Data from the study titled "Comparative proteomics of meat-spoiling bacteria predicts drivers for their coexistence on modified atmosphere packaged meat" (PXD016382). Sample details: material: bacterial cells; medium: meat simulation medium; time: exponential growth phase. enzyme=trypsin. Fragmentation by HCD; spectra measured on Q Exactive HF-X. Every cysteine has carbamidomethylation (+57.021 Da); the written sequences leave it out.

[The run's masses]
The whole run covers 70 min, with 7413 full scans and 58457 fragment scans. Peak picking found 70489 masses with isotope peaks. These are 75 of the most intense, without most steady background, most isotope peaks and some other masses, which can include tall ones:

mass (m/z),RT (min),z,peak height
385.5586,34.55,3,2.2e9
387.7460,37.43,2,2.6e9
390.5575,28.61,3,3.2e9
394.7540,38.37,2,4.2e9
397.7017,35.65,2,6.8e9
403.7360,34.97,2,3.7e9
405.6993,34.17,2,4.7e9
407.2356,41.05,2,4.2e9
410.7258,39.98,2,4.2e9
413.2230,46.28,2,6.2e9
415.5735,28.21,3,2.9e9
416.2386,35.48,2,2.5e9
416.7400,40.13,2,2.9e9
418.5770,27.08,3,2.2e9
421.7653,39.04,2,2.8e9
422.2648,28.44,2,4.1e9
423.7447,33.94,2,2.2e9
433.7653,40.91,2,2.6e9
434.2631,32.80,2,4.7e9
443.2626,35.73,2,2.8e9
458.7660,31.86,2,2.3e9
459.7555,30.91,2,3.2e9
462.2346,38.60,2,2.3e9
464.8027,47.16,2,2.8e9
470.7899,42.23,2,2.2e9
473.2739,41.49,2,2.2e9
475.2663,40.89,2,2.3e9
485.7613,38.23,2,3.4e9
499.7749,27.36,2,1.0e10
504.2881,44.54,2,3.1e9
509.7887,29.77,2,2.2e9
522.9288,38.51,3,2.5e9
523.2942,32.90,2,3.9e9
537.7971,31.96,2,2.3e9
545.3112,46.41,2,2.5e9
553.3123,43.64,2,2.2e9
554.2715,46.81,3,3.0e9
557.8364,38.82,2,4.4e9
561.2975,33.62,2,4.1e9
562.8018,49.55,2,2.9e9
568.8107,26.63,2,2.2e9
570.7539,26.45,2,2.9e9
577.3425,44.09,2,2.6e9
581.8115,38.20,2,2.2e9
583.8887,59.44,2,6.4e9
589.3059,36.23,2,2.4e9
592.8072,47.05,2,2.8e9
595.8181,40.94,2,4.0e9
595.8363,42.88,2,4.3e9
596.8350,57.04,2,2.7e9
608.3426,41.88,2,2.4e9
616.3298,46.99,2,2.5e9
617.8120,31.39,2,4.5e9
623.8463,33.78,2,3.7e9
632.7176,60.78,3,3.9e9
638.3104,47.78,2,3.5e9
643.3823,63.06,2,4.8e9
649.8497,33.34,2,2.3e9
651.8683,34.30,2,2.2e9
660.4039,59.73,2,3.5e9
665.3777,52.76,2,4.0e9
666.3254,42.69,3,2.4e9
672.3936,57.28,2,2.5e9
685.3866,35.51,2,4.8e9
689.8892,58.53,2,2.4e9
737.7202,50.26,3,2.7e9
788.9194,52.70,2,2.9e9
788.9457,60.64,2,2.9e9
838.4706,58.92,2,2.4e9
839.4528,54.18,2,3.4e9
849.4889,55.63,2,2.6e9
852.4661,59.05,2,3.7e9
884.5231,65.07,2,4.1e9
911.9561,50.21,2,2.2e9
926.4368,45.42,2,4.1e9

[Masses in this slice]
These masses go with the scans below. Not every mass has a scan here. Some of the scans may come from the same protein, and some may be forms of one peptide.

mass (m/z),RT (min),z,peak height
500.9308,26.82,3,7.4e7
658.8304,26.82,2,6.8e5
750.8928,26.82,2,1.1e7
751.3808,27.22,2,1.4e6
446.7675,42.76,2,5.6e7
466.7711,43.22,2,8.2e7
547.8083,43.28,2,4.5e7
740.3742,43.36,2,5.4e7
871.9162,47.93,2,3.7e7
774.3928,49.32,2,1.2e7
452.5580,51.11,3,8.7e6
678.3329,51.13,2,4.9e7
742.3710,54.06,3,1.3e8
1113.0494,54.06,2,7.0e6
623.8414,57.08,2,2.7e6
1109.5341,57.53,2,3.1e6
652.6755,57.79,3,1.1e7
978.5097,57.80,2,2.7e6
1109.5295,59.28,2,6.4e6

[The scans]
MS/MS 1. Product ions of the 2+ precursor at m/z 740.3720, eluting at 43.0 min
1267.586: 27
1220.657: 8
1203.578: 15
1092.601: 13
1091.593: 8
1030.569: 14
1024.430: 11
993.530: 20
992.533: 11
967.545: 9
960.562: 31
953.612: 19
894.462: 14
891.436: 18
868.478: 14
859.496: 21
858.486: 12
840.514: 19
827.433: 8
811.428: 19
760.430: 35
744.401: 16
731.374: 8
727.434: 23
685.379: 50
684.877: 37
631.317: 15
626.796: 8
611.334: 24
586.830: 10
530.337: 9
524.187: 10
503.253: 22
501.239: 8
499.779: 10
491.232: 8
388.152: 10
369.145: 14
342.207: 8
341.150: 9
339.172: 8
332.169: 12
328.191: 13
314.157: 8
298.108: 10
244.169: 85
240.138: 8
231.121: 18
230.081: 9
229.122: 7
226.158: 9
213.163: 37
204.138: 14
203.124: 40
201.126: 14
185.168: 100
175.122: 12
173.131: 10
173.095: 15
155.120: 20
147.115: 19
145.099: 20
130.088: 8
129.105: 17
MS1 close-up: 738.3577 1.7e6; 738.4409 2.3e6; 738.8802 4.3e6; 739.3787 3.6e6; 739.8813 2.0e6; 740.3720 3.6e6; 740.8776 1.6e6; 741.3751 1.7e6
Hits:
* VIDNFM(ox)IQSGDPK | 0.99
From: Peptidyl-prolyl cis-trans isomerase (CNY62_12200, A0A1D2KVU9)
Peaks accounted for:
mz,ion
129.105,y1-H2O
130.088,y1-NH3
147.115,y1
185.168,a2
213.163,b2
226.158,y2-H2O
244.169,y2
328.191,b3
388.152,internal QSGD
503.253,y5
524.187,internal DNFM(ox)
631.317,y6
731.374,prec-H2O²⁺
744.401,y7
827.433,y8-CH4SO
891.436,y8
1203.578,y11-CH4SO
1267.586,y11

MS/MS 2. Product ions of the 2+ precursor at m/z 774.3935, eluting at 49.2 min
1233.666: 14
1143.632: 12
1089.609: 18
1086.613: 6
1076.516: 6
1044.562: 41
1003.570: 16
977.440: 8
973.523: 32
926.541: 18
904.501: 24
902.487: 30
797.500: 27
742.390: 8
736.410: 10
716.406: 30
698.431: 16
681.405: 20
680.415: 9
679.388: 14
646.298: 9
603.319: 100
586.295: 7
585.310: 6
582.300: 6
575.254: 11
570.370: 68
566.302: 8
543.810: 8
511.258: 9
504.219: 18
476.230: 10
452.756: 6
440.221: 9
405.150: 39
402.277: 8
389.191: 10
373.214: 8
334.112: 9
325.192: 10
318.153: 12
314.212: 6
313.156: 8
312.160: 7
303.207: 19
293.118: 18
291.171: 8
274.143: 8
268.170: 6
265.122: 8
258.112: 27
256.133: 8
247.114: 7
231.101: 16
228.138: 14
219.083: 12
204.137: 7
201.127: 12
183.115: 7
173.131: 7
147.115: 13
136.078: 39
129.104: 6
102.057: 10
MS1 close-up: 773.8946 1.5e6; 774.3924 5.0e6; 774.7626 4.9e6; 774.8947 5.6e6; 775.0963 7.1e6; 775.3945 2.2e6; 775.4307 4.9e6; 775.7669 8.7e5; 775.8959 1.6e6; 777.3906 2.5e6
Hits:
* ADAM(ox)VAAWLPNTSGK | 0.99
From: Glycine/betaine ABC transporter (opuAC, A0A1D2K3G7)
Peaks accounted for:
mz,ion
129.104,y1-H2O
147.115,y1
204.137,y2
258.112,b3
274.143,y3-NH3
291.171,y3
313.156,internal PNT
318.153,internal AM(ox)V
325.192,internal LPN
334.112,internal DAM(ox)
389.191,internal AM(ox)VA
405.150,b4
440.221,b5-CH4SO
504.219,b5
511.258,b6-CH4SO
575.254,b6
582.300,b7-CH4SO
585.310,y6-H2O
586.295,y6-NH3
603.319,y6
646.298,b7
716.406,y7
742.390,prec-CH4SO²⁺
902.487,y8
973.523,y9
1044.562,y10
1143.632,y11

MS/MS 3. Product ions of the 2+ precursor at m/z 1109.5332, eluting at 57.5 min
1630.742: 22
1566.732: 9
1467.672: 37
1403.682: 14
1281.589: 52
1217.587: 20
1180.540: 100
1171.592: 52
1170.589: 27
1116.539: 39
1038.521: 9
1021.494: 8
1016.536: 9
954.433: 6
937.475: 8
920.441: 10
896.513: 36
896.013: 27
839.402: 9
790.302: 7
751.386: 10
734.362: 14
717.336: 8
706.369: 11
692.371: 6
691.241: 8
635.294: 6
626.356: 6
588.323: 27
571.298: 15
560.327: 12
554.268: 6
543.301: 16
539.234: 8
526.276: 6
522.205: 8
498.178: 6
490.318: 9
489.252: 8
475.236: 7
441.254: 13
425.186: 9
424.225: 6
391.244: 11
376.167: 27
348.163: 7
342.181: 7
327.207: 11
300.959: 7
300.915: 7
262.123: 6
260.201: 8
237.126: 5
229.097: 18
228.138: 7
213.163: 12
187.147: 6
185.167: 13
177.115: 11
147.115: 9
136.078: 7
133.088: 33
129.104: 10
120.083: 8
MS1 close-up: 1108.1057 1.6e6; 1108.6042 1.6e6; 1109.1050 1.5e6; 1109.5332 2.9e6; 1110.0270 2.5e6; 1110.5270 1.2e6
Hits:
* VLNNFYWTPEDM(ox)SDVMLK | 0.99
From: Glycine/betaine ABC transporter (opuAC, A0A1D2K3G7)
Peaks accounted for:
mz,ion
120.083,imm(F)
129.104,y1-H2O
136.078,imm(Y)
147.115,y1
185.167,a2
213.163,b2
228.138,internal LN
229.097,internal NN
260.201,y2
262.123,internal NF
327.207,b3
342.181,internal LNN
376.167,internal NNF
391.244,y3
424.225,b4-NH3
425.186,internal NFY
441.254,b4
489.252,internal LNNF
490.318,y4
539.234,internal NNFY
560.327,a5
571.298,b5-NH3
588.323,b5
692.371,y6
734.362,b6-NH3
751.386,b6
920.441,b7-NH3
937.475,b7
954.433,y8
1021.494,b8-NH3
1038.521,b8
1116.539,y10-CH4SO
1180.540,y10
1217.587,y11-CH4SO
1281.589,y11
1467.672,y12
1566.732,y13-CH4SO
1630.742,y13

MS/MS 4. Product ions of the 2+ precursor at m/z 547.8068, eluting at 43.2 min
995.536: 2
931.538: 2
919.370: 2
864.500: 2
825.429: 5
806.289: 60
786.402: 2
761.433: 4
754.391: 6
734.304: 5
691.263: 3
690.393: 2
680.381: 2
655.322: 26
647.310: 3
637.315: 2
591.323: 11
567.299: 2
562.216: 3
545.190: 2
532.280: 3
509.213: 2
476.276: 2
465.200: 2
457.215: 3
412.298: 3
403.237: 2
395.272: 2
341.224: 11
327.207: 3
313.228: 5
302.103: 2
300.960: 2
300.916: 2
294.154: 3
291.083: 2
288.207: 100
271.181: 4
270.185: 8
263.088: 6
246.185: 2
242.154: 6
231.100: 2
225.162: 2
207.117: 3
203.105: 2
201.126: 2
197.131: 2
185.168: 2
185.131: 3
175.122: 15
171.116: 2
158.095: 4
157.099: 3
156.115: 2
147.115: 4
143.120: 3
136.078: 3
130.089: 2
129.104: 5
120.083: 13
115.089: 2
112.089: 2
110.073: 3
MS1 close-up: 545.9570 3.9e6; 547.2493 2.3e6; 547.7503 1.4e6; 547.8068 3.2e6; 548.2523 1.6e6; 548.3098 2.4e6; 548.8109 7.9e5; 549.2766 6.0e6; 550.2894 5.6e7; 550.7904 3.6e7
Hits:
* VGLAVPTYM(ox)K | 0.99
From: Glycine/betaine ABC transporter (opuAC, A0A1D2K3G7)
Peaks accounted for:
mz,ion
129.104,a2
130.089,y1-NH3
136.078,imm(Y)
147.115,y1
157.099,b2
270.185,b3
294.154,y2
313.228,a4
341.224,b4
457.215,y3
591.323,y5-CH4SO
637.315,y5-H2O
655.322,y5
690.393,y6-CH4SO
754.391,y6
761.433,y7-CH4SO
825.429,y7
931.538,y9-CH4SO
995.536,y9

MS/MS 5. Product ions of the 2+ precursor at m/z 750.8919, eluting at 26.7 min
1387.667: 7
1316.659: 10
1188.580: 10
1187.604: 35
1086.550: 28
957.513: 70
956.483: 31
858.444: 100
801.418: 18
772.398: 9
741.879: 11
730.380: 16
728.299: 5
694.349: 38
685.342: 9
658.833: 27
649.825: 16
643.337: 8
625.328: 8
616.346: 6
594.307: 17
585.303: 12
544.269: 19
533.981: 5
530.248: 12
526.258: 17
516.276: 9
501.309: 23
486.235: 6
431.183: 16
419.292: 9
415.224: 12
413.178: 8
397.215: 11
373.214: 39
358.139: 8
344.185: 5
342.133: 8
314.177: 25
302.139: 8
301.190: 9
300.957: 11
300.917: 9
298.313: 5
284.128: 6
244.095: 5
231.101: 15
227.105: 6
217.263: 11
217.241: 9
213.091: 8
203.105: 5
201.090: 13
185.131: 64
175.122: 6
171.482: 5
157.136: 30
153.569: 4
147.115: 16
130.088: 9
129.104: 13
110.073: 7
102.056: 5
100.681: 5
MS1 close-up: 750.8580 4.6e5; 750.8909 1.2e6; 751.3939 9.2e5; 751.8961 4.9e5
Hits:
* IAETEVGANDKPEK | 0.99
From: Peptidyl-prolyl cis-trans isomerase (CNY62_12200, A0A1D2KVU9)
Peaks accounted for:
mz,ion
102.056,imm(E)
129.104,y1-H2O
130.088,y1-NH3
147.115,y1
157.136,a2
185.131,b2
201.090,internal AE
203.105,internal ET-CO
213.091,internal ET-H2O
227.105,internal PE
231.101,internal ET
284.128,internal AET-H2O
302.139,internal AET
314.177,b3
358.139,internal GAND
373.214,y3
397.215,b4-H2O
415.224,b4
431.183,internal AETE
501.309,y4
516.276,a5
526.258,b5-H2O
544.269,b5
585.303,y11-H2O²⁺
594.307,y11²⁺
616.346,y5
625.328,b6-H2O
643.337,b6
649.825,y12-H2O²⁺
658.833,y12²⁺
685.342,y13-H2O²⁺
694.349,y13²⁺
730.380,y6
741.879,prec-H2O²⁺
801.418,y7
858.444,y8
957.513,y9
1086.550,y10
1187.604,y11
1316.659,y12

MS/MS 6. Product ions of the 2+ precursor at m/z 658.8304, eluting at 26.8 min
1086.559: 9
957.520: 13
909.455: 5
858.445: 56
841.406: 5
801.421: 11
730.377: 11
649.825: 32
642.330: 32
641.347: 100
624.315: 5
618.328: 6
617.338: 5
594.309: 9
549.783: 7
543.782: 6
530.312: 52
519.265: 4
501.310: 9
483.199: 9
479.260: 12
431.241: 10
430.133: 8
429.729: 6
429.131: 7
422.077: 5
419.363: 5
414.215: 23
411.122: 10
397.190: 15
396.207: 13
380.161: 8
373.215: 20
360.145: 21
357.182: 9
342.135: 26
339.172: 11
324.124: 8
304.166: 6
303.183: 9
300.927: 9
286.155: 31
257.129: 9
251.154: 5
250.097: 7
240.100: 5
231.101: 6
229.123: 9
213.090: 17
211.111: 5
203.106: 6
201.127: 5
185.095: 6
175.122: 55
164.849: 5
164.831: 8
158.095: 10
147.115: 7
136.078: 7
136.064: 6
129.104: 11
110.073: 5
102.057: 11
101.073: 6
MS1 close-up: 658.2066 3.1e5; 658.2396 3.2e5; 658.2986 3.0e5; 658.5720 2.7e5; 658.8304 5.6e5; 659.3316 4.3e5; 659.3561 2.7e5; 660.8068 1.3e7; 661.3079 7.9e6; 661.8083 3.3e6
Relative to scan 5, this peptide measures about 184.12 Da lighter. The two peak together, so the shorter may have broken off the longer in the ion source. Recurring here: that scan's y3, y4, y6, y7, y8, y9, y10 and y11²⁺. Shifted by that mass: that scan's b4 to 231.101 (b2 here), b5 to 360.145 (b3 here).
Hits:
* ETEVGANDKPEK | 0.99
From: Peptidyl-prolyl cis-trans isomerase (CNY62_12200, A0A1D2KVU9)
Peaks accounted for:
mz,ion
102.057,a1
129.104,y1-H2O
147.115,y1
203.106,a2
213.090,b2-H2O
231.101,b2
342.135,b3-H2O
357.182,y6-NH3²⁺
360.145,b3
373.215,y3
429.729,y8²⁺
479.260,y9²⁺
501.310,y4
543.782,y10²⁺
594.309,y11²⁺
649.825,prec-H2O²⁺
730.377,y6
801.421,y7
858.445,y8
957.520,y9
1086.559,y10

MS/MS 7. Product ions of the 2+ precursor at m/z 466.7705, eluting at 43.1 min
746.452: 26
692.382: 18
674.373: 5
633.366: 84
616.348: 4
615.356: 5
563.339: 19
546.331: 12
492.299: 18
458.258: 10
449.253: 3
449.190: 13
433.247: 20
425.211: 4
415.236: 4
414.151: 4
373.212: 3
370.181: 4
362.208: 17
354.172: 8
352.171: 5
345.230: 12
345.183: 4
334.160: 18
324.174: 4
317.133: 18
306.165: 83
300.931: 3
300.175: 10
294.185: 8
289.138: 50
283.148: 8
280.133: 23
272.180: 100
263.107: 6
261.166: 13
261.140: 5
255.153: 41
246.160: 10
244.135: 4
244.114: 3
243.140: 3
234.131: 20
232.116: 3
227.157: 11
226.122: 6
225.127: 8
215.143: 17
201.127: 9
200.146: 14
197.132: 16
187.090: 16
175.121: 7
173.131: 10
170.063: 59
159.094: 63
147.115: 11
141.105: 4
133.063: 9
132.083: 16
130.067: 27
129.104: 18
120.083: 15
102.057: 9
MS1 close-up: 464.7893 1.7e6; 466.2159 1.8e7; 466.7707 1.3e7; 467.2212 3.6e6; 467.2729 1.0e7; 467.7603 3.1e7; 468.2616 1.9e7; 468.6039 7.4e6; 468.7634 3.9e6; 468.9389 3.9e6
Hits:
* WISIATNK | 0.99
From: Glycine/betaine ABC transporter (opuAC, A0A1D2K3G7)
Peaks accounted for:
mz,ion
129.104,y1-H2O
147.115,y1
159.094,imm(W)
244.135,y2-NH3
272.180,a2
300.175,b2
345.183,y3-NH3
362.208,y3
373.212,internal SIAT
415.236,y4-H2O
433.247,y4
458.258,prec-NH3²⁺
546.331,y5
615.356,y6-H2O
633.366,y6
746.452,y7

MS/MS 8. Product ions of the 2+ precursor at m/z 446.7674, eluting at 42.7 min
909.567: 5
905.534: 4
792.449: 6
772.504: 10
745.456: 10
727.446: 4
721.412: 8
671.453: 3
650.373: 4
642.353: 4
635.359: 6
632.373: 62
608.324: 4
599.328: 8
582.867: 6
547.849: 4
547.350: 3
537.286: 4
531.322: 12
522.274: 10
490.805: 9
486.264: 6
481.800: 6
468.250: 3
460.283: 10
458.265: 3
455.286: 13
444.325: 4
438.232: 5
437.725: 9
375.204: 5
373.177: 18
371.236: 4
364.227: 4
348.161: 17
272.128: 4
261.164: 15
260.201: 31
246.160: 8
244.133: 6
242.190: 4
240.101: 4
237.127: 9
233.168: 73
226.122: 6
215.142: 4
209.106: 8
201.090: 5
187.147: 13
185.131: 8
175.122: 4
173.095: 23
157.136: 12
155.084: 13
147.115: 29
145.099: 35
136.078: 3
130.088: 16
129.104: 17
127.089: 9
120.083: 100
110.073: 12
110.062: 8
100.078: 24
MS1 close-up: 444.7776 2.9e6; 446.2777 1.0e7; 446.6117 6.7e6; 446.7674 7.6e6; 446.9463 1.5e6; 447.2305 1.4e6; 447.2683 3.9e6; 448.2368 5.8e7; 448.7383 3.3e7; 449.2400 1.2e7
Hits:
* FLTAAEIK | 0.99
From: Peptidyl-prolyl cis-trans isomerase (CNY62_12200, A0A1D2KVU9)
Peaks accounted for:
mz,ion
120.083,imm(F)
129.104,y1-H2O
130.088,y1-NH3
147.115,y1
187.147,internal LT-CO
201.090,internal AE
215.142,internal LT
233.168,a2
242.190,y2-H2O
260.201,y2
261.164,b2
272.128,internal AAE
364.227,y7-H2O²⁺
371.236,y3-H2O
373.177,internal TAAE
460.283,y4
531.322,y5
632.373,y6
727.446,y7-H2O
745.456,y7
Apparently also in the isolation window: ATAIAHTNIALIK, 3+, precursor 446.28. Ions: b2 173.095, b3 244.133, y4 444.325, y6 671.453, y7 772.504, y8 909.567

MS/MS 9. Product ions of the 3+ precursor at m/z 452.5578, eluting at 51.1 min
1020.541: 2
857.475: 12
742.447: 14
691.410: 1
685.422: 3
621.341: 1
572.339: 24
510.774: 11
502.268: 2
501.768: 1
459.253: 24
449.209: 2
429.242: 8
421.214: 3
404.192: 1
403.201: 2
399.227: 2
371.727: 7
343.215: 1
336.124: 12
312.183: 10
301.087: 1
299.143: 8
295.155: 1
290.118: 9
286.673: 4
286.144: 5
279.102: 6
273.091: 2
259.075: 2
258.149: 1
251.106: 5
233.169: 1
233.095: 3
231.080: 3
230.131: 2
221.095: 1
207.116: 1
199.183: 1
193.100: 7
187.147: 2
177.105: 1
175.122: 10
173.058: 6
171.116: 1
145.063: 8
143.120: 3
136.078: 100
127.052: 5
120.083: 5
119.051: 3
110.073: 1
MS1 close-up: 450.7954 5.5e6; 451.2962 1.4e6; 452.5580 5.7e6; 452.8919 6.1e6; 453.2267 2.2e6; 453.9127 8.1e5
Hits:
* DGYYDGLLFHR | 0.99
From: Peptidyl-prolyl cis-trans isomerase (CNY62_12200, A0A1D2KVU9)
Peaks accounted for:
mz,ion
110.073,imm(H)
120.083,imm(F)
136.078,imm(Y)
143.120,internal GL-CO
145.063,a2
171.116,internal GL
173.058,b2
175.122,y1
193.100,internal GY-CO
221.095,internal GY
230.131,y3²⁺
251.106,internal YD-CO
279.102,internal YD
286.144,internal DGL
286.673,y4²⁺
295.155,y2-NH3
312.183,y2
336.124,b3
343.215,y5²⁺
371.727,y6²⁺
399.227,internal DGLL
429.242,y7²⁺
449.209,internal YDGL
459.253,y3
501.768,y8-H2O²⁺
510.774,y8²⁺
572.339,y4
685.422,y5
742.447,y6
857.475,y7
1020.541,y8

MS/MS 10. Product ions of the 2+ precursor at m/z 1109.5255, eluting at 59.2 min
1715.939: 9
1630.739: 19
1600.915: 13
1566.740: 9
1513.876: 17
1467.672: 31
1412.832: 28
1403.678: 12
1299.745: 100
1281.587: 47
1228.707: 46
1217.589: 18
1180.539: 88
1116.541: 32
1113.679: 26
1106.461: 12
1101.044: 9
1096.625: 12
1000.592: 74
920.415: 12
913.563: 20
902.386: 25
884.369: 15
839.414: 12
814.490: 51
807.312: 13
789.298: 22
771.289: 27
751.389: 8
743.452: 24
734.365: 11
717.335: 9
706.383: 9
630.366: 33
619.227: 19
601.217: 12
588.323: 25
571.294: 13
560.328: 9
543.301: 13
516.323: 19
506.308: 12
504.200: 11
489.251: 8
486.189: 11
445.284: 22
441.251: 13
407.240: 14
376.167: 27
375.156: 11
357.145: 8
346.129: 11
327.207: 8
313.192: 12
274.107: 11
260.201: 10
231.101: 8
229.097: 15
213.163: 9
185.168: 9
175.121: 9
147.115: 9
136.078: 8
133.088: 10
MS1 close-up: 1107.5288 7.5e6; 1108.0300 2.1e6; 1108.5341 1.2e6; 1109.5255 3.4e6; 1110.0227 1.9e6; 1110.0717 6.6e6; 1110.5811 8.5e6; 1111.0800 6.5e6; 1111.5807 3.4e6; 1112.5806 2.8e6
Same precursor as scan 3, but 2 min later. A modification may sit on another residue here, which would move the fragments between the two sites. The peaks in common include that scan's b5, b6, y1, y2, y10, y11, y12 and y13.
Hits:
* VLNNFYWTPEDMSDVM(ox)LK | 0.99
From: Glycine/betaine ABC transporter (opuAC, A0A1D2K3G7)
Peaks accounted for:
mz,ion
136.078,imm(Y)
147.115,y1
185.168,a2
213.163,b2
260.201,y2
327.207,b3
376.167,internal NNF
407.240,y3
441.251,b4
489.251,internal LNNF
506.308,y4
560.328,a5
571.294,b5-NH3
588.323,b5
734.365,b6-NH3
751.389,b6
839.414,y7
1116.541,y10-CH4SO
1180.539,y10
1217.589,y11-CH4SO
1281.587,y11
1403.678,y12-CH4SO
1467.672,y12
1566.740,y13-CH4SO
1630.739,y13
Apparently also in the isolation window: SGETEDSTIADISVALNAGQIK, 2+, precursor 1110.08. Ions: b3 274.107, b4 375.156, y4 445.284, b5 504.200, y5 516.323, b6 619.227, y6 630.366, y7 743.452, b8 807.312, y8 814.490, y9 913.563, y10 1000.592, b11 1106.461, y11 1113.679, y12 1228.707, y13 1299.745, y14 1412.832, y15 1513.876, y16 1600.915, y17 1715.939

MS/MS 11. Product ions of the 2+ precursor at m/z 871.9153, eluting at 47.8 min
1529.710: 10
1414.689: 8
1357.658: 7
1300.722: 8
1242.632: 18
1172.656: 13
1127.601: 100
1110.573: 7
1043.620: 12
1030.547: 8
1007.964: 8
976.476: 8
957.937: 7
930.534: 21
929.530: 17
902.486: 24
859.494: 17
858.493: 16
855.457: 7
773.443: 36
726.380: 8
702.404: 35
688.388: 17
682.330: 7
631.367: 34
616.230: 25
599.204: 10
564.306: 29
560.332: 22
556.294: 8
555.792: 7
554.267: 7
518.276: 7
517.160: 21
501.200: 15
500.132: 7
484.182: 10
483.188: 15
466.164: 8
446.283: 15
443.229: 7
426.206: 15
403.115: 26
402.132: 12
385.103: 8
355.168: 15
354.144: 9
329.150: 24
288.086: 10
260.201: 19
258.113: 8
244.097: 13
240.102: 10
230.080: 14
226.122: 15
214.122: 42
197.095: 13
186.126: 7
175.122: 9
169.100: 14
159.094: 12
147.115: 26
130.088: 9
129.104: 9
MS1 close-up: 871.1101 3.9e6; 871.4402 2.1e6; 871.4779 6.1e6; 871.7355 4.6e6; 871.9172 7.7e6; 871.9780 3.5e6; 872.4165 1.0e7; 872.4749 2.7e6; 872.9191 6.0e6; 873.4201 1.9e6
Hits:
* VNDGDDPQEAAANWIK | 0.99
From: Glycine/betaine ABC transporter (opuAC, A0A1D2K3G7)
Peaks accounted for:
mz,ion
129.104,y1-H2O
130.088,y1-NH3
147.115,y1
159.094,imm(W)
186.126,a2
197.095,b2-NH3
214.122,b2
226.122,internal PQ
230.080,internal ND
240.102,internal QE-H2O
258.113,internal QE
260.201,y2
288.086,internal DGD
329.150,b3
355.168,internal PQE
402.132,internal NDGD
403.115,internal DGDD
426.206,internal PQEA
443.229,y8-NH3²⁺
446.283,y3
483.188,b5-H2O
501.200,b5
555.792,y10-NH3²⁺
556.294,y10-NH3²⁺ M+1
560.332,y4
564.306,y10²⁺
599.204,b6-NH3
616.230,b6
631.367,y5
702.404,y6
773.443,y7
902.486,y8
1030.547,y9
1110.573,y10-NH3
1127.601,y10
1242.632,y11
1357.658,y12
1414.689,y13
1529.710,y14
Apparently also in the isolation window: TGVNAQEIAGIGITNQR, 2+, precursor 871.48. Ions: y1 175.122, y4 518.276, y6 688.388, y8 858.493, y9 929.530

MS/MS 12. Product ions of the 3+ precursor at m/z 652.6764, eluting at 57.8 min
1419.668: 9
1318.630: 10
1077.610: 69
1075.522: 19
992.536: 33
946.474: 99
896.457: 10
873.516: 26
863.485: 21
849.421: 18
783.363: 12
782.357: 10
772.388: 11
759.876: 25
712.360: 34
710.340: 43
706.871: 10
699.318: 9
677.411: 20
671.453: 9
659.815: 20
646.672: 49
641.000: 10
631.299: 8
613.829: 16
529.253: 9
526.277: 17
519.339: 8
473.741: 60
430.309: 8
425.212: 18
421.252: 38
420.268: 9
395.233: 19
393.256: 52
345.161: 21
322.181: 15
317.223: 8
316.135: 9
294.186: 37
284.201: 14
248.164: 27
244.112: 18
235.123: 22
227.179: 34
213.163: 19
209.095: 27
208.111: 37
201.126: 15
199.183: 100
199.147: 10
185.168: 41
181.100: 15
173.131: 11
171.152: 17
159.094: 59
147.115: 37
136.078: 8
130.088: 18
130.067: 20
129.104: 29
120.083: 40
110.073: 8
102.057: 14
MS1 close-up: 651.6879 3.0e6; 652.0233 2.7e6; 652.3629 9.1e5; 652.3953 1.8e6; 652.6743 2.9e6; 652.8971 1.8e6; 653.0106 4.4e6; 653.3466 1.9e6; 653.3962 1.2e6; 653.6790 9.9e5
Hits:
* QPIVVTGWEPHWMFTK | 0.99
From: Glycine/betaine ABC transporter (opuAC, A0A1D2K3G7)
Peaks accounted for:
mz,ion
102.057,imm(E)
110.073,imm(H)
120.083,imm(F)
129.104,y1-H2O
130.088,y1-NH3
147.115,y1
159.094,imm(W)
171.152,internal VV-CO
173.131,internal VT-CO
185.168,internal IV-CO
199.147,internal VV
201.126,internal VT
208.111,b2-H2O
209.095,b2-NH3
213.163,internal IV
235.123,internal PH
244.112,internal GW
248.164,y2
316.135,internal WE
322.181,b3-NH3
345.161,internal TGW
395.233,y3
420.268,b4-H2O
421.252,b4-NH3
425.212,y6²⁺
473.741,y7²⁺
519.339,b5-H2O
526.277,y4
529.253,y8-H2O²⁺
613.829,b11-H2O²⁺
631.299,y9²⁺
646.672,prec-H2O³⁺
659.815,y10²⁺
677.411,b7-H2O
699.318,internal PHWMF
706.871,b12-H2O²⁺
710.340,y11²⁺
712.360,y5
759.876,y12²⁺
772.388,b13-H2O²⁺
849.421,y6
863.485,b8-H2O
896.457,b15-H2O²⁺
946.474,y7
992.536,b9-H2O
1075.522,y8
1318.630,y10
1419.668,y11

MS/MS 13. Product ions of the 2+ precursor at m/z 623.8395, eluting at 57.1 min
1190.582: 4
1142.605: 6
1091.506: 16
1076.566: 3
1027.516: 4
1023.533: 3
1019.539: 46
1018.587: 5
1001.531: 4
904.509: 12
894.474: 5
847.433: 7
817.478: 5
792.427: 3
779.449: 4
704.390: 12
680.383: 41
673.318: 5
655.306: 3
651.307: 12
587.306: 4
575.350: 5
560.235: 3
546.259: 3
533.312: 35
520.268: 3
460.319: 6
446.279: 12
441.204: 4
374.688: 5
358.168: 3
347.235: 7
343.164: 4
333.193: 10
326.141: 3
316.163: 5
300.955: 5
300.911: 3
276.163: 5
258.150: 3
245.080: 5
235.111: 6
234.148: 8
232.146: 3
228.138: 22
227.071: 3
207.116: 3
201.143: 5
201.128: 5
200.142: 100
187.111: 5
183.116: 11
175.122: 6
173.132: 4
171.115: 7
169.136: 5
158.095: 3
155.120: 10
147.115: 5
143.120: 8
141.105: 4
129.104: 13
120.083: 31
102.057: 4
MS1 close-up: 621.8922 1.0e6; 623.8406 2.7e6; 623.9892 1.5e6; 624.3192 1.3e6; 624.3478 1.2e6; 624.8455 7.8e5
Hits:
* NIN(deam)SIEDLLSK | 0.99
From: Glycine/betaine ABC transporter (opuAC, A0A1D2K3G7)
Peaks accounted for:
mz,ion
102.057,imm(E)
129.104,y1-H2O
147.115,y1
173.132,internal SI-CO
183.116,internal SI-H2O
200.142,a2
201.128,internal SI
227.071,internal ED-H2O
228.138,b2
234.148,y2
245.080,internal ED
326.141,b3-NH3
343.164,b3
347.235,y3
358.168,internal IED
460.319,y4
575.350,y5
655.306,b6-NH3
704.390,y6
817.478,y7
904.509,y8
1001.531,y9-H2O
1019.539,y9

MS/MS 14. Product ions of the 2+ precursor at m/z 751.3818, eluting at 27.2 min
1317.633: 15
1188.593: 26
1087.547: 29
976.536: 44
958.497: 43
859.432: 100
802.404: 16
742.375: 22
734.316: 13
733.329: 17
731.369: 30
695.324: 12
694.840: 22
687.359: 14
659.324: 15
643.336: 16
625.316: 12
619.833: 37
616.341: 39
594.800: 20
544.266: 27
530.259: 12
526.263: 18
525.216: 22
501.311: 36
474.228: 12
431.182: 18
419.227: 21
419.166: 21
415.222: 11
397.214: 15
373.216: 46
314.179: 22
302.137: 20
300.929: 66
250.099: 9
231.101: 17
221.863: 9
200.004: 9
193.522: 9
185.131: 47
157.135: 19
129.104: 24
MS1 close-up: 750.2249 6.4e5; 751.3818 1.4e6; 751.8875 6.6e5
Relative to scan 5, the neutral mass is about 0.98 Da heavier. The peaks in common include scan 5's b2, b3, b4, b5, b6, y3, y4 and y5. Shifted by that mass: that scan's y6 to 731.369, y7 to 802.404, y8 to 859.432, y9 to 958.497, y10 to 1087.547.
Hits:
* IAETEVGAN(deam)DKPEK | 0.99
From: Peptidyl-prolyl cis-trans isomerase (CNY62_12200, A0A1D2KVU9)
Peaks accounted for:
mz,ion
129.104,y1-H2O
157.135,a2
185.131,b2
231.101,internal ET
302.137,internal AET
314.179,b3
373.216,y3
397.214,b4-H2O
415.222,b4
431.182,internal AETE
501.311,y4
526.263,b5-H2O
544.266,b5
594.800,y11²⁺
616.341,y5
643.336,b6
659.324,y12²⁺
694.840,y13²⁺
731.369,y6
742.375,prec-H2O²⁺
802.404,y7
859.432,y8
958.497,y9
1087.547,y10
1188.593,y11
1317.633,y12

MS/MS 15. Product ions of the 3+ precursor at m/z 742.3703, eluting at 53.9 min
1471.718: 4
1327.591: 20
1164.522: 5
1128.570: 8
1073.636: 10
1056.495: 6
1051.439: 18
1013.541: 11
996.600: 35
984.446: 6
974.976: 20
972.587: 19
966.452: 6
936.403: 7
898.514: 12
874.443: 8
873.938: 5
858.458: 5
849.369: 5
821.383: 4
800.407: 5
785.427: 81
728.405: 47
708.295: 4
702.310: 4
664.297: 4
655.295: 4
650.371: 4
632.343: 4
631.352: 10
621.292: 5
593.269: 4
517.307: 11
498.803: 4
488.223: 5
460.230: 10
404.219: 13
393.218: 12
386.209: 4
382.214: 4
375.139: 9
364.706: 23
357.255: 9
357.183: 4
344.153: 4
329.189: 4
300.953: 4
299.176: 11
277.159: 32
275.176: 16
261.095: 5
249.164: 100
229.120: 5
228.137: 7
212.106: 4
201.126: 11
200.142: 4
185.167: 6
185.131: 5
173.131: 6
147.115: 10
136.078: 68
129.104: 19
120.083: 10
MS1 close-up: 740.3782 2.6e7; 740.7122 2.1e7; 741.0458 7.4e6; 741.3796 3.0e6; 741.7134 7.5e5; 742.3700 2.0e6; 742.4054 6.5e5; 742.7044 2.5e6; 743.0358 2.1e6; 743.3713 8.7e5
Hits:
* LYSDFKDDLDDLGPNLEGAK | 0.99
From: Glycine/betaine ABC transporter (opuAC, A0A1D2K3G7)
Peaks accounted for:
mz,ion
120.083,imm(F)
129.104,y1-H2O
136.078,imm(Y)
147.115,y1
200.142,y2-H2O
201.126,y2-NH3
212.106,internal PN
228.137,internal NL
229.120,internal DL
249.164,a2
275.176,y3
277.159,b2
344.153,internal DDL
357.183,internal NLE
364.706,y7²⁺
382.214,internal LGPN
386.209,y4-H2O
393.218,y8²⁺
404.219,y4
517.307,y5
631.352,y6
655.295,b11-H2O²⁺
664.297,b11²⁺
728.405,y7
785.427,y8
800.407,y15²⁺
873.938,y16²⁺
874.443,y16²⁺ M+1
898.514,y9
974.976,y18²⁺
984.446,b8
1013.541,y10
1128.570,y11
1327.591,b11
1471.718,y14

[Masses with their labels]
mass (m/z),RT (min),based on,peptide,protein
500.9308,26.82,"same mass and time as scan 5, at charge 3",IAETEVGANDKPEK,Peptidyl-prolyl cis-trans isomerase (A0A1D2KVU9)
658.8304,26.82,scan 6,ETEVGANDKPEK,Peptidyl-prolyl cis-trans isomerase (A0A1D2KVU9)
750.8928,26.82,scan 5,IAETEVGANDKPEK,Peptidyl-prolyl cis-trans isomerase (A0A1D2KVU9)
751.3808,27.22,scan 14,IAETEVGAN(deam)DKPEK,Peptidyl-prolyl cis-trans isomerase (A0A1D2KVU9)
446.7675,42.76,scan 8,FLTAAEIK,Peptidyl-prolyl cis-trans isomerase (A0A1D2KVU9)
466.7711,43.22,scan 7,WISIATNK,opuAC
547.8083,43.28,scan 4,VGLAVPTYM(ox)K,opuAC
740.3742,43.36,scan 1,VIDNFM(ox)IQSGDPK,Peptidyl-prolyl cis-trans isomerase (A0A1D2KVU9)
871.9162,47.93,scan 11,VNDGDDPQEAAANWIK,opuAC
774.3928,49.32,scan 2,ADAM(ox)VAAWLPNTSGK,opuAC
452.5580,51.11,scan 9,DGYYDGLLFHR,Peptidyl-prolyl cis-trans isomerase (A0A1D2KVU9)
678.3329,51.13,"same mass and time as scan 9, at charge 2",DGYYDGLLFHR,Peptidyl-prolyl cis-trans isomerase (A0A1D2KVU9)
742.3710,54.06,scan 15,LYSDFKDDLDDLGPNLEGAK,opuAC
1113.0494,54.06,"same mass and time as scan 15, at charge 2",LYSDFKDDLDDLGPNLEGAK,opuAC
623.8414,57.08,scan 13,NIN(deam)SIEDLLSK,opuAC
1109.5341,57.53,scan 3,VLNNFYWTPEDM(ox)SDVMLK,opuAC
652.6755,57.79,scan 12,QPIVVTGWEPHWMFTK,opuAC
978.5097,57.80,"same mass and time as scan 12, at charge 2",QPIVVTGWEPHWMFTK,opuAC
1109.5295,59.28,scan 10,VLNNFYWTPEDMSDVM(ox)LK,opuAC

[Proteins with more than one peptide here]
- Scans 1, 5, 6, 8, 9 and 14: 5 peptides of Peptidyl-prolyl cis-trans isomerase (CNY62_12200, A0A1D2KVU9). These scans cover residues 93-116, 166-173 and 216-229 of its 240 residues.
- Scans 2, 3, 4, 7, 10, 11, 12, 13 and 15: 8 peptides of Glycine/betaine ABC transporter (opuAC, A0A1D2K3G7). These scans cover residues 89-104, 141-174 and 234-297 of its 297 residues.